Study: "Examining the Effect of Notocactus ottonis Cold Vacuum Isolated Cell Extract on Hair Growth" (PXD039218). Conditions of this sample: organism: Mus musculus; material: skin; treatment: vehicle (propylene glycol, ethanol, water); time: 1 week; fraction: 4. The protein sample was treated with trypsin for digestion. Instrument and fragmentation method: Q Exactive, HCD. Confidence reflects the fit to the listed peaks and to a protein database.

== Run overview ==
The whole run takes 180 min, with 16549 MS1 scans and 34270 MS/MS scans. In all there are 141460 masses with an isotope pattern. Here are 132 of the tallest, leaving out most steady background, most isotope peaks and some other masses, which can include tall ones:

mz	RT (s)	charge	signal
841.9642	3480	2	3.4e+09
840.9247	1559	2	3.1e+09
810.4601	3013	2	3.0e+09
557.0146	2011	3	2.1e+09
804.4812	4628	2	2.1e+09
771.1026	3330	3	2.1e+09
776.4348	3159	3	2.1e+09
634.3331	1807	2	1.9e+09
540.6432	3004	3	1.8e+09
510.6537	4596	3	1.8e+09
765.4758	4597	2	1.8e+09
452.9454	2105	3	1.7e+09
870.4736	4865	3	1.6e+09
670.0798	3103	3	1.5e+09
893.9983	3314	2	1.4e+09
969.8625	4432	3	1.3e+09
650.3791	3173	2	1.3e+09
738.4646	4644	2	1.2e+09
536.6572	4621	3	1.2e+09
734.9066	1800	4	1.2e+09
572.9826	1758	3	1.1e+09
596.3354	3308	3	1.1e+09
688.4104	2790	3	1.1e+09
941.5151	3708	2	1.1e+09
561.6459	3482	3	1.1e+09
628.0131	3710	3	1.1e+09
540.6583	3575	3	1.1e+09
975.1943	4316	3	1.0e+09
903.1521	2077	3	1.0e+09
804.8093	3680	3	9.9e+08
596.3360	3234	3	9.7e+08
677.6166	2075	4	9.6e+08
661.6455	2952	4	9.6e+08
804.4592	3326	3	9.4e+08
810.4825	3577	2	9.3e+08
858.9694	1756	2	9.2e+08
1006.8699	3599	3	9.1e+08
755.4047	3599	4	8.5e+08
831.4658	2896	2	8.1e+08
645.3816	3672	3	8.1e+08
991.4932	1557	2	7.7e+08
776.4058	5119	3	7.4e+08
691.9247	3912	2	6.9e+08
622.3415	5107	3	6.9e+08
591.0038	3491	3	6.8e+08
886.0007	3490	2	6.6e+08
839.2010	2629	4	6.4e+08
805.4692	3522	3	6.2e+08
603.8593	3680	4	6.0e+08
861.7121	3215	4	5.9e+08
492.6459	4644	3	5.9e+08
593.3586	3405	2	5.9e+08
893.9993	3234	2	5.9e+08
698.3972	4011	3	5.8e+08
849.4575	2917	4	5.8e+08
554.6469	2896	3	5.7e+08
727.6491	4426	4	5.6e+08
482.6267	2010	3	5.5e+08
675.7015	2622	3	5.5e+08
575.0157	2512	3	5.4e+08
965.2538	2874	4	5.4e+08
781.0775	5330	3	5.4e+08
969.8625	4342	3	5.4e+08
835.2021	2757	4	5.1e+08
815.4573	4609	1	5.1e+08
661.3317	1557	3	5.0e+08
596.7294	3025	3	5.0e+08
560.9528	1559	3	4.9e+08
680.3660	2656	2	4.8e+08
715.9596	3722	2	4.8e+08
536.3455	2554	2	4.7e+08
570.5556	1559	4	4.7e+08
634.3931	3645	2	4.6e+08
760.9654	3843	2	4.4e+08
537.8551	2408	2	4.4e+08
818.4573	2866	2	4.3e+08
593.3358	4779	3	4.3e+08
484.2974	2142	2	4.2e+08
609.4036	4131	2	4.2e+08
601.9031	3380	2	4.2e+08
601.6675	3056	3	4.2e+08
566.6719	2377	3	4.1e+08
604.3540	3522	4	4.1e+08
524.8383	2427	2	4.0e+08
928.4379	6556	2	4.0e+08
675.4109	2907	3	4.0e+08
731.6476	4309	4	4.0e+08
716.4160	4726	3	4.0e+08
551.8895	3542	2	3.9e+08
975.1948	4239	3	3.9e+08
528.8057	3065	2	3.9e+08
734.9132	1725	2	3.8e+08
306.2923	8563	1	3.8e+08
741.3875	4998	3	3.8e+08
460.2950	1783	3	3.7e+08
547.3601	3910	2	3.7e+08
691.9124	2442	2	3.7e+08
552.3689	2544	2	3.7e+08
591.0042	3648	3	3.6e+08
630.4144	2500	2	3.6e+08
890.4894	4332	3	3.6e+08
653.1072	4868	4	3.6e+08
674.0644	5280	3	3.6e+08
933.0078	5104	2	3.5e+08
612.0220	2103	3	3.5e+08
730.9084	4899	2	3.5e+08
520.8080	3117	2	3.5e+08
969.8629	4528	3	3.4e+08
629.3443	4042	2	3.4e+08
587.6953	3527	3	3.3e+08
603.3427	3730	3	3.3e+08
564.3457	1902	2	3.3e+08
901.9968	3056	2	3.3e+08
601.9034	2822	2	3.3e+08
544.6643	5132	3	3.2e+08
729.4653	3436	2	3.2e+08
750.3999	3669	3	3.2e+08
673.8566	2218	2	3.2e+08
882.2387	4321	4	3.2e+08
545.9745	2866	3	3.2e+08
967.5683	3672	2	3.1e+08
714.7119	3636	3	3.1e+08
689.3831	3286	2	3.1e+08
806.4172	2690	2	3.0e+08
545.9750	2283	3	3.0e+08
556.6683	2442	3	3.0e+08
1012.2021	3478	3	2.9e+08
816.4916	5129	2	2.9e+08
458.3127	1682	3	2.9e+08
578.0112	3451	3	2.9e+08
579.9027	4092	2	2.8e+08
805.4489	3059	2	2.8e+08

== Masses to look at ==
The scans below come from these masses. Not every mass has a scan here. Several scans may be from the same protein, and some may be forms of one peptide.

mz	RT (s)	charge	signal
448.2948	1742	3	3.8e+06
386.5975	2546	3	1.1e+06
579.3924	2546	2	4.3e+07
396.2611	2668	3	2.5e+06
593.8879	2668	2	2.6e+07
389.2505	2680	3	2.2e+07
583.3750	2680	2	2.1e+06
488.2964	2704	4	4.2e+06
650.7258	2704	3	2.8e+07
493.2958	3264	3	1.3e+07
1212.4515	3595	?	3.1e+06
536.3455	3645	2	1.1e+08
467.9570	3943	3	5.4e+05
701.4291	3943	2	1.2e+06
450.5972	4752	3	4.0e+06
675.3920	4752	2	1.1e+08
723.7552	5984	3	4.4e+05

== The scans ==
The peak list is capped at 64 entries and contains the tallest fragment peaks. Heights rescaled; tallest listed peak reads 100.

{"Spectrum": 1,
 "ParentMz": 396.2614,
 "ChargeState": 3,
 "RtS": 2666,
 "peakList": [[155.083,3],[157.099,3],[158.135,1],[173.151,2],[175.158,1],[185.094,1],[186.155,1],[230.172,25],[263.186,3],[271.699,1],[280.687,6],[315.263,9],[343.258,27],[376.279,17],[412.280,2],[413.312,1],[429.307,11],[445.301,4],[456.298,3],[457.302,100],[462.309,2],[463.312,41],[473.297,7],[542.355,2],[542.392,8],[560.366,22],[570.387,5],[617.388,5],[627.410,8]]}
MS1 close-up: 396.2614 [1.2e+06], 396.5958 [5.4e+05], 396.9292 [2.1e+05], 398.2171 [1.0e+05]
Assignment: (tmt)-LNIGPSK(tmt)
Confidence in the match: 0.99
Competing matches: none
Protein: Collagen alpha-3(VI) chain (Col6a3, E9PWQ3, Mus musculus)
Assignments: 155.083: internal GP; 157.099: internal PS-CO; 185.094: internal PS; 230.172: whole tag; 280.687: y(3)++; 315.263: a(1)+; 343.258: b(1)+; 376.279: y(1)+; 429.307: a(2)+; 445.301: y(2)-H2O+; 457.302: b(2)+; 463.312: y(2)+; 542.355: y(3)-H2O+; 542.392: a(3)+; 560.366: y(3)+; 570.387: b(3)+; 617.388: y(4)+; 627.410: b(4)+

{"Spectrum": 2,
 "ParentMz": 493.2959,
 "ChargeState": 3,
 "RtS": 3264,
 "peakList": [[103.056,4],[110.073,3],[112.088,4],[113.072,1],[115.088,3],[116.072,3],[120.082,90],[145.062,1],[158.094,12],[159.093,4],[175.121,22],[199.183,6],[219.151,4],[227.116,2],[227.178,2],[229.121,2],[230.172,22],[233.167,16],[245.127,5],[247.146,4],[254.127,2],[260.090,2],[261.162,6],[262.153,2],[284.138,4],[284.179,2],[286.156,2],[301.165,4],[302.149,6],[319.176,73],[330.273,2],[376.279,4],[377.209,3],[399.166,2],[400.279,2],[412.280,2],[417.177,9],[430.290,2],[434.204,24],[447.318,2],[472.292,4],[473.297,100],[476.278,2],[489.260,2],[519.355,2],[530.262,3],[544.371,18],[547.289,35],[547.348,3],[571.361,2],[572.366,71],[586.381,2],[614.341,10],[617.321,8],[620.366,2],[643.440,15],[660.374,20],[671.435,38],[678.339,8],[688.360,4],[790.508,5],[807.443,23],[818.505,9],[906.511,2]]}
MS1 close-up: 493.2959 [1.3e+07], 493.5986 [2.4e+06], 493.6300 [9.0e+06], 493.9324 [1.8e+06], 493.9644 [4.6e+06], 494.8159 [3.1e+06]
Assignment: K(tmt)DVVFLIDGSR
Confidence in the match: 0.65
Competing matches: (tmt)-KDVVFLIDGSR [0.35]
Positional isomers that this scan does not fully resolve.
Protein: Collagen alpha-3(VI) chain (Col6a3, E9PWQ3, Mus musculus)
Assignments for the first candidate: 112.088: immonium R-NH3; 120.082: immonium F; 145.062: internal GS; 158.094: y(1)-NH3+; 175.121: y(1)+; 199.183: internal LI-CO; 219.151: internal VF-CO; 227.178: internal LI; 229.121: internal ID; 230.172: whole tag; 233.167: internal FL-CO; 245.127: y(2)-NH3+; 247.146: internal VF; 260.090: internal DGS; 261.162: internal FL; 262.153: y(2)+; 301.165: y(3)-H2O+; 302.149: y(3)-NH3+; 319.176: y(3)+; 330.273: a(1)+; 417.177: y(4)-NH3+; 434.204: y(4)+; 473.297: b(2)+; 530.262: y(5)-NH3+; 544.371: a(3)+; 547.289: y(5)+; 572.366: b(3)+; 643.440: a(4)+; 660.374: y(6)+; 671.435: b(4)+; 790.508: a(5)+; 807.443: y(7)+; 818.505: b(5)+; 906.511: y(8)+

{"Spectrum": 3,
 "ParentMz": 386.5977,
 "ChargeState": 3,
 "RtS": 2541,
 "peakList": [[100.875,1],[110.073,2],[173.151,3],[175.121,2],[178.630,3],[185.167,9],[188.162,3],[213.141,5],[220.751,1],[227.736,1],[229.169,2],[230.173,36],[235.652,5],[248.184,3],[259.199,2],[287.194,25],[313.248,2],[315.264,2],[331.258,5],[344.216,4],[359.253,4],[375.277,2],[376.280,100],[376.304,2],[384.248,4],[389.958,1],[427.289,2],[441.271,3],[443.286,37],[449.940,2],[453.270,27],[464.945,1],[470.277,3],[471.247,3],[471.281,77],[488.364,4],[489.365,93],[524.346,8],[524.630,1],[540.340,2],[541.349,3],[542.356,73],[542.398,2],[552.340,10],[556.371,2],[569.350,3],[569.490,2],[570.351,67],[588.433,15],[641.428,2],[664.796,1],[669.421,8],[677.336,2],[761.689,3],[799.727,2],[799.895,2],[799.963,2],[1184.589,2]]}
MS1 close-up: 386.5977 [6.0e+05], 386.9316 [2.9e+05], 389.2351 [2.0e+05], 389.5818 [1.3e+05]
Assignment: (tmt)-GPSVVLK(tmt)
Confidence in the match: 0.99
Competing matches: none
Protein: Collagen alpha-3(VI) chain (Col6a3, E9PWQ3, Mus musculus)
Assignments: 230.173: whole tag; 259.199: a(1)+; 287.194: b(1)+; 359.253: y(1)-NH3+; 376.280: y(1)+; 384.248: b(2)+; 427.289: y(6)-H2O++; 443.286: a(3)+; 453.270: b(3)-H2O+; 471.281: b(3)+; 489.365: y(2)+; 542.356: a(4)+; 552.340: b(4)-H2O+; 570.351: b(4)+; 588.433: y(3)+; 641.428: a(5)+; 669.421: b(5)+

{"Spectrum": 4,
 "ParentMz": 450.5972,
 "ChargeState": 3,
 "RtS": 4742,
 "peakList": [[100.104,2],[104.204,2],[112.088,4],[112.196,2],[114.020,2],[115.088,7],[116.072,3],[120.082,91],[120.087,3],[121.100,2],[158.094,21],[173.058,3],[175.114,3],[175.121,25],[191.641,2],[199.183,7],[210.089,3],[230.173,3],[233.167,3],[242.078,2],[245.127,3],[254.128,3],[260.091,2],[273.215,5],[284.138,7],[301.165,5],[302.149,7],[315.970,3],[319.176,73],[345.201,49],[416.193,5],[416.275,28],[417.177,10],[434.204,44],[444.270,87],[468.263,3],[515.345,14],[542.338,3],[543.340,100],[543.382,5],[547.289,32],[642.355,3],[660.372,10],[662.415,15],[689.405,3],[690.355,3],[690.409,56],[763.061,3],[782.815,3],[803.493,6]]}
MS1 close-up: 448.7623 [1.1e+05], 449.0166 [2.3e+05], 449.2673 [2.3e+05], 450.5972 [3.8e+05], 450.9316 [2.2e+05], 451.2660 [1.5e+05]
Assignment: (tmt)-DVVFLIDGSR
Confidence in the match: 0.99
Competing matches: none
Protein: Collagen alpha-3(VI) chain (Col6a3, E9PWQ3, Mus musculus)
Assignments: 112.088: immonium R-NH3; 120.082: immonium F; 158.094: y(1)-NH3+; 173.058: internal DG; 175.121: y(1)+; 230.173: whole tag; 242.078: internal DGS-H2O; 245.127: y(2)-NH3+; 260.091: internal DGS; 301.165: y(3)-H2O+; 302.149: y(3)-NH3+; 319.176: y(3)+; 345.201: b(1)+; 416.193: y(4)-H2O+; 416.275: a(2)+; 417.177: y(4)-NH3+; 434.204: y(4)+; 444.270: b(2)+; 515.345: a(3)+; 543.340: b(3)+; 547.289: y(5)+; 660.372: y(6)+; 662.415: a(4)+; 690.409: b(4)+; 803.493: b(5)+

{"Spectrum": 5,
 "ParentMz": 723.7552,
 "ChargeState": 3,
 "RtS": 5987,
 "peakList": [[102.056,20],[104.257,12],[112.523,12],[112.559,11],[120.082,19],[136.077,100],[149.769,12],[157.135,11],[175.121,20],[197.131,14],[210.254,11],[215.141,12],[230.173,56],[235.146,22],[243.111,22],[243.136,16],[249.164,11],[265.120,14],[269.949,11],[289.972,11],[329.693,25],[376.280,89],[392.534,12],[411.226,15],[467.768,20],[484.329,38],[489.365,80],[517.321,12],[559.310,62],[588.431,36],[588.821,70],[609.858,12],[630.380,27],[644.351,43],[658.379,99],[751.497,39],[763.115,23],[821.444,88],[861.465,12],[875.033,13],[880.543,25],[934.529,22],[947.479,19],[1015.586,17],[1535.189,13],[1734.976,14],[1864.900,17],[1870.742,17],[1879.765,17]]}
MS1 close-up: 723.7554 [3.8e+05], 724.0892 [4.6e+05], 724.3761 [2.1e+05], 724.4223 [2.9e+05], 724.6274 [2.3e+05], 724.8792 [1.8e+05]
Assignment: (tmt)-GGSQVYIGNALEYVLK(tmt)
Confidence in the match: 0.99
Competing matches: none
Protein: Collagen alpha-3(VI) chain (Col6a3, E9PWQ3, Mus musculus)
Assignments: 102.056: immonium E; 136.077: immonium Y; 215.141: internal LE-CO; 230.173: whole tag; 243.111: internal GNA; 243.136: internal LE; 376.280: y(1)+; 489.365: y(2)+; 559.310: b(4)+; 588.431: y(3)+; 609.858: y(9)-NH3++; 630.380: a(5)+; 658.379: b(5)+; 751.497: y(4)+; 821.444: b(6)+; 880.543: y(5)+; 934.529: b(7)+

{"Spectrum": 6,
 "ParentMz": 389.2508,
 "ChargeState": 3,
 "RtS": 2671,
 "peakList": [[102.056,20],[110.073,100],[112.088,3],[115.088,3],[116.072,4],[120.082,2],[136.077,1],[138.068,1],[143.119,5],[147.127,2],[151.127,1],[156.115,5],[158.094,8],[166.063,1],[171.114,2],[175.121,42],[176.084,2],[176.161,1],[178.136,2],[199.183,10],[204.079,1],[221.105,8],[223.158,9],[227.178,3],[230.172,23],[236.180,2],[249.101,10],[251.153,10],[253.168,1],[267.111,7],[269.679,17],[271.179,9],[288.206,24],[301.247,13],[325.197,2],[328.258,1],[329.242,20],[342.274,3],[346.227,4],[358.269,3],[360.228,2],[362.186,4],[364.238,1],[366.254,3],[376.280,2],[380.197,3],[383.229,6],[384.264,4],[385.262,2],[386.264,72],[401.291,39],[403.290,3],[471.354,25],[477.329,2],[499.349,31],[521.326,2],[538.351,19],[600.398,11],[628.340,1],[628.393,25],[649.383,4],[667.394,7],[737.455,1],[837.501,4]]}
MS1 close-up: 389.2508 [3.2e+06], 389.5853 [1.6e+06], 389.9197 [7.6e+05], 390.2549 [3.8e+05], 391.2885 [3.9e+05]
Assignment: (tmt)-VGIEHLLR
Confidence in the match: 0.99
Competing matches: none
Protein: Collagen alpha-3(VI) chain (Col6a3, E9PWQ3, Mus musculus)
Assignments: 102.056: immonium E; 110.073: immonium H; 112.088: immonium R-NH3; 143.119: internal GI-CO; 158.094: y(1)-NH3+; 171.114: internal GI; 175.121: y(1)+; 199.183: internal LL-CO; 223.158: internal HL-CO; 227.178: internal LL; 230.172: whole tag; 249.101: internal EH-H2O; 251.153: internal HL; 267.111: internal EH; 269.679: y(4)++; 271.179: y(2)-NH3+; 288.206: y(2)+; 301.247: a(1)+; 325.197: y(5)-H2O++; 329.242: b(1)+; 358.269: a(2)+; 362.186: internal IEH-H2O; 364.238: internal HLL; 380.197: internal IEH; 383.229: b(5)++; 384.264: y(3)-NH3+; 386.264: b(2)+; 401.291: y(3)+; 471.354: a(3)+; 499.349: b(3)+; 521.326: y(4)-NH3+; 538.351: y(4)+; 600.398: a(4)+; 628.393: b(4)+; 649.383: y(5)-H2O+; 667.394: y(5)+; 837.501: y(7)+

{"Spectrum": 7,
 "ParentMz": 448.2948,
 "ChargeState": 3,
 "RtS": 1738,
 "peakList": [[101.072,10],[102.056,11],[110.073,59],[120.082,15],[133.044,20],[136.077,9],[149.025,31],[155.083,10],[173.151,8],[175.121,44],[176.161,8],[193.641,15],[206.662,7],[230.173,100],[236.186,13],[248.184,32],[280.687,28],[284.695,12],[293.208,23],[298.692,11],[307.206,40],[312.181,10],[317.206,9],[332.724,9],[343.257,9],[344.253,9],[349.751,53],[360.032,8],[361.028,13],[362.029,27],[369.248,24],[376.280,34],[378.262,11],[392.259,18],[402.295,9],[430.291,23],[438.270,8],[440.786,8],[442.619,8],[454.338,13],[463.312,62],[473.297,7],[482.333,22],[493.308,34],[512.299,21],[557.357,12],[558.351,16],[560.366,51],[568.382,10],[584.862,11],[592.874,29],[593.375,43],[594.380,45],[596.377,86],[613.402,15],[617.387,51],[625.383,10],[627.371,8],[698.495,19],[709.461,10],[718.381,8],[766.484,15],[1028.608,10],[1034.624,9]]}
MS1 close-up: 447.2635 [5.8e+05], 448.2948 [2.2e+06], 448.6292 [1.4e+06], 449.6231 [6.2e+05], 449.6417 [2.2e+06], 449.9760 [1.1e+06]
Compared with scan 1, this peptide measures about 156.10 Da heavier. Shared peaks include scan 1's y(1)+, y(2)+, y(3)+, y(3)++ and y(4)+. Shifted by that mass: scan 1's b(2)+ to 613.402 (b(3)+ here).
Assignment: (tmt)-RLNIGPSK(tmt)
Confidence in the match: 0.99
Competing matches: none
Protein: Collagen alpha-3(VI) chain (Col6a3, E9PWQ3, Mus musculus)
Assignments: 193.641: b(1)++; 230.173: whole tag; 280.687: y(3)++; 298.692: b(3)-NH3++; 307.206: b(3)++; 376.280: y(1)+; 392.259: b(5)++; 440.786: b(6)++; 442.619: parent-NH3+++; 463.312: y(2)+; 482.333: b(2)-NH3+; 560.366: y(3)+; 596.377: b(3)-NH3+; 613.402: b(3)+; 617.387: y(4)+; 709.461: b(4)-NH3+; 766.484: b(5)-NH3+
Another precursor seems to contribute: (tmt)-SIQC(cam)LTVHR, 3+, precursor 448.26. Ions: 175.121: y(1)+; 312.181: y(2)+; 430.291: b(2)+; 512.299: y(4)+; 558.351: b(3)+; 625.383: y(5)+; 718.381: b(4)+

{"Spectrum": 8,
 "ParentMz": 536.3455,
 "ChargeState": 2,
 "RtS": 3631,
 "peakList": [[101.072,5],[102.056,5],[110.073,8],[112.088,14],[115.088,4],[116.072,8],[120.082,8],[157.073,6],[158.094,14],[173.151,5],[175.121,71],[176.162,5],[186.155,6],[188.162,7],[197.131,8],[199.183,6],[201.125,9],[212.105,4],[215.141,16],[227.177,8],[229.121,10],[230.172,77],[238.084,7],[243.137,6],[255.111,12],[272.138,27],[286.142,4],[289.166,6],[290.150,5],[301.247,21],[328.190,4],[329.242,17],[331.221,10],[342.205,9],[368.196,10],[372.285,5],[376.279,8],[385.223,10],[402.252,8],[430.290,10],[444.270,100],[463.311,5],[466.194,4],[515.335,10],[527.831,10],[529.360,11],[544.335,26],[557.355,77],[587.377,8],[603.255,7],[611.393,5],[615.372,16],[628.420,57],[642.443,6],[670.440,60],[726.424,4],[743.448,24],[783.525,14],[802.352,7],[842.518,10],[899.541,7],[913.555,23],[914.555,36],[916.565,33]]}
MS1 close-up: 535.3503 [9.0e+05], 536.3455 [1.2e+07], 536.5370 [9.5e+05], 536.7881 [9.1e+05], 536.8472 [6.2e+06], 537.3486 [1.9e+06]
Assignment: (tmt)-VDIILNR
Confidence in the match: 0.99
Competing matches: none
Protein: Collagen alpha-3(VI) chain (Col6a3, E9PWQ3, Mus musculus)
Assignments: 112.088: immonium R-NH3; 158.094: y(1)-NH3+; 175.121: y(1)+; 199.183: internal II-CO; 201.125: internal DI-CO; 227.177: internal II; 229.121: internal DI; 230.172: whole tag; 272.138: y(2)-NH3+; 289.166: y(2)+; 301.247: a(1)+; 329.242: b(1)+; 342.205: internal DII; 385.223: y(3)-NH3+; 402.252: y(3)+; 444.270: b(2)+; 515.335: y(4)+; 527.831: parent-NH3++; 529.360: a(3)+; 557.355: b(3)+; 611.393: y(5)-NH3+; 628.420: y(5)+; 642.443: a(4)+; 670.440: b(4)+; 726.424: y(6)-NH3+; 743.448: y(6)+; 783.525: b(5)+

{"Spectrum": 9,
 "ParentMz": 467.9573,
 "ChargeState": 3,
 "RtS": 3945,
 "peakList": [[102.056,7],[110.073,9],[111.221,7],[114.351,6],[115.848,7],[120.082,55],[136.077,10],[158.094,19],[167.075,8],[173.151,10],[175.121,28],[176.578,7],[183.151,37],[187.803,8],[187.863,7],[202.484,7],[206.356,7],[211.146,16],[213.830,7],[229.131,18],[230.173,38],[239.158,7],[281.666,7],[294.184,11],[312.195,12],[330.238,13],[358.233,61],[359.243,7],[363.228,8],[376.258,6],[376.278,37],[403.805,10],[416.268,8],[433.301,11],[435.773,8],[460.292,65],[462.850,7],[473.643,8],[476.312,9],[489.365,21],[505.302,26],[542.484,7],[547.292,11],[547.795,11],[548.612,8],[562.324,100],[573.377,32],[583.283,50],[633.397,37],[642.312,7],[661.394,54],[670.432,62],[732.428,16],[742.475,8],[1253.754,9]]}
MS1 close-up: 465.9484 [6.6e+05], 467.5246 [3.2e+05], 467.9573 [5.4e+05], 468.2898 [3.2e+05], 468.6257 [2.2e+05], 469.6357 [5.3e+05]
Assignment: (tmt)-QFGVAPLTIAR
Confidence in the match: 0.99
Competing matches: none
Protein: Collagen alpha-3(VI) chain (Col6a3, E9PWQ3, Mus musculus)
Assignments: 120.082: immonium F; 158.094: y(1)-NH3+; 175.121: y(1)+; 183.151: internal PL-CO; 211.146: internal PL; 229.131: y(2)-NH3+; 230.173: whole tag; 294.184: internal PLT-H2O; 312.195: internal PLT; 330.238: a(1)+; 358.233: b(1)+; 359.243: y(3)+; 460.292: y(4)+; 505.302: b(2)+; 562.324: b(3)+; 573.377: y(5)+; 633.397: a(4)+; 661.394: b(4)+; 670.432: y(6)+; 732.428: b(5)+

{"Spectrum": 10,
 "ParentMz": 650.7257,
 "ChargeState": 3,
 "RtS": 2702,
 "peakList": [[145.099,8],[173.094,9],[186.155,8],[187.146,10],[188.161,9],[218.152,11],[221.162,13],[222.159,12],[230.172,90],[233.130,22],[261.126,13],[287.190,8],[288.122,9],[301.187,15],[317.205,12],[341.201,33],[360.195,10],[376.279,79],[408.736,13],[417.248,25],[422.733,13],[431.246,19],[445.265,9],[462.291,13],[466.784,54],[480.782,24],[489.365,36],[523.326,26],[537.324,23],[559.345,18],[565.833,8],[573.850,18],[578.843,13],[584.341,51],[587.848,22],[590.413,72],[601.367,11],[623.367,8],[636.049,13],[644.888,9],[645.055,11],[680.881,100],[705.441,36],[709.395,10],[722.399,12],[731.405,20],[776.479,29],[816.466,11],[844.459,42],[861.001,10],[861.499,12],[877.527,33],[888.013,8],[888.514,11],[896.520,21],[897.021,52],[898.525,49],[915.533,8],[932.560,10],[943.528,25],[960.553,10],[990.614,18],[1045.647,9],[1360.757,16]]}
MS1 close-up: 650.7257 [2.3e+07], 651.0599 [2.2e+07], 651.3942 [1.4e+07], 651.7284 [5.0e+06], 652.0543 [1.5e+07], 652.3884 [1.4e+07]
Assignment: (tmt)-SQRPYVLTADTLK(tmt)
Confidence in the match: 0.99
Competing matches: none
Protein: Collagen alpha-3(VI) chain (Col6a3, E9PWQ3, Mus musculus)
Assignments: 145.099: internal TA-CO; 173.094: internal TA; 230.172: whole tag; 233.130: internal PY-CO; 261.126: internal PY; 288.122: internal TAD; 301.187: b(3)++; 317.205: b(1)+; 341.201: b(4)-NH3++; 360.195: internal PYV; 376.279: y(1)+; 422.733: b(5)-NH3++; 431.246: b(5)++; 445.265: b(2)+; 480.782: b(6)++; 489.365: y(2)+; 537.324: b(7)++; 578.843: b(8)-H2O++; 584.341: b(3)-NH3+; 587.848: b(8)++; 590.413: y(3)+; 601.367: b(3)+; 623.367: b(9)++; 645.055: parent-NH3+++; 680.881: b(10)++; 705.441: y(4)+; 722.399: b(11)-H2O++; 731.405: b(11)++; 776.479: y(5)+; 844.459: b(5)-NH3+; 877.527: y(6)+; 932.560: a(6)+; 943.528: b(6)-NH3+; 960.553: b(6)+; 990.614: y(7)+; 1360.757: b(10)+

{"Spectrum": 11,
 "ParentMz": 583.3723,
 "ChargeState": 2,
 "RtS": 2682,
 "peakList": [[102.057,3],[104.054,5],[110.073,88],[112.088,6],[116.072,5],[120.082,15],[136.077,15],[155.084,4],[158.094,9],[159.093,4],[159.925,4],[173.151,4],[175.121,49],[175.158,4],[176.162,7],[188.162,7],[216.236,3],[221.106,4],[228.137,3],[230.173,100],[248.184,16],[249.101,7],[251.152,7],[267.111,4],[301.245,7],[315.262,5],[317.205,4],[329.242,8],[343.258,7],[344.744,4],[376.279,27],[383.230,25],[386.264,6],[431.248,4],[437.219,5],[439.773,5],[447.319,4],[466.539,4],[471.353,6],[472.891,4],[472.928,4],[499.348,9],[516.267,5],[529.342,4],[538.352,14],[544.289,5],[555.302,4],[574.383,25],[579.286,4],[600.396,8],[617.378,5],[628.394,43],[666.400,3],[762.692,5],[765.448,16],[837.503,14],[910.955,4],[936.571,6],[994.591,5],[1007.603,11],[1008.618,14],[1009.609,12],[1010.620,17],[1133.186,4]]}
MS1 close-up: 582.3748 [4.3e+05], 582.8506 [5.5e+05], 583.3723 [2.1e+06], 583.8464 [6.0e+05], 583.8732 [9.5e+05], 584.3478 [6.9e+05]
Same neutral mass as scan 6, at another charge and at about the same time. Shared peaks include that scan's b(1)+, b(2)+, b(3)+, b(4)+, b(5)++, y(1)+, y(4)+ and y(7)+.
Assignment: (tmt)-VGIEHLLR
Confidence in the match: 0.99
Competing matches: none
Protein: Collagen alpha-3(VI) chain (Col6a3, E9PWQ3, Mus musculus)
Assignments: 102.057: immonium E; 110.073: immonium H; 112.088: immonium R-NH3; 158.094: y(1)-NH3+; 175.121: y(1)+; 230.173: whole tag; 249.101: internal EH-H2O; 251.152: internal HL; 267.111: internal EH; 301.245: a(1)+; 329.242: b(1)+; 383.230: b(5)++; 386.264: b(2)+; 437.219: internal GIEH; 439.773: b(6)++; 471.353: a(3)+; 499.348: b(3)+; 538.352: y(4)+; 600.396: a(4)+; 628.394: b(4)+; 765.448: b(5)+; 837.503: y(7)+

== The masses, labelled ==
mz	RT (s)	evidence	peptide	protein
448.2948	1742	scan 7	(tmt)-RLNIGPSK(tmt)	Col6a3
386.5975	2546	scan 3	(tmt)-GPSVVLK(tmt)	Col6a3
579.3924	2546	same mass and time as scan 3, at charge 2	(tmt)-GPSVVLK(tmt)	Col6a3
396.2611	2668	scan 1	(tmt)-LNIGPSK(tmt)	Col6a3
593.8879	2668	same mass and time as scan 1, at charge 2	(tmt)-LNIGPSK(tmt)	Col6a3
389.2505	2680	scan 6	(tmt)-VGIEHLLR	Col6a3
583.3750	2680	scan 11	(tmt)-VGIEHLLR	Col6a3
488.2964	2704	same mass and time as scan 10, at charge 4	(tmt)-SQRPYVLTADTLK(tmt)	Col6a3
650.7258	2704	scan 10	(tmt)-SQRPYVLTADTLK(tmt)	Col6a3
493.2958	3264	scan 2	K(tmt)DVVFLIDGSR (site uncertain)	Col6a3
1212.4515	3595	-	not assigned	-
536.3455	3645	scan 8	(tmt)-VDIILNR	Col6a3
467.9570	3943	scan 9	(tmt)-QFGVAPLTIAR	Col6a3
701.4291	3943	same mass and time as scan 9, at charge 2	(tmt)-QFGVAPLTIAR	Col6a3
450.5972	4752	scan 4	(tmt)-DVVFLIDGSR	Col6a3
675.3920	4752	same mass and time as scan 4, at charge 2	(tmt)-DVVFLIDGSR	Col6a3
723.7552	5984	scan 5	(tmt)-GGSQVYIGNALEYVLK(tmt)	Col6a3

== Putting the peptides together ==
- Scans 1, 2, 3, 4, 5, 6, 7, 8, 9, 10 and 11: 10 peptides of Collagen alpha-3(VI) chain (Col6a3, E9PWQ3, Mus musculus). These scans cover residues 1147-1153, 1229-1239, 1303-1318, 1358-1368, 1462-1469, 1718-1725, 1859-1865 and 1916-1928 of its 3284 residues.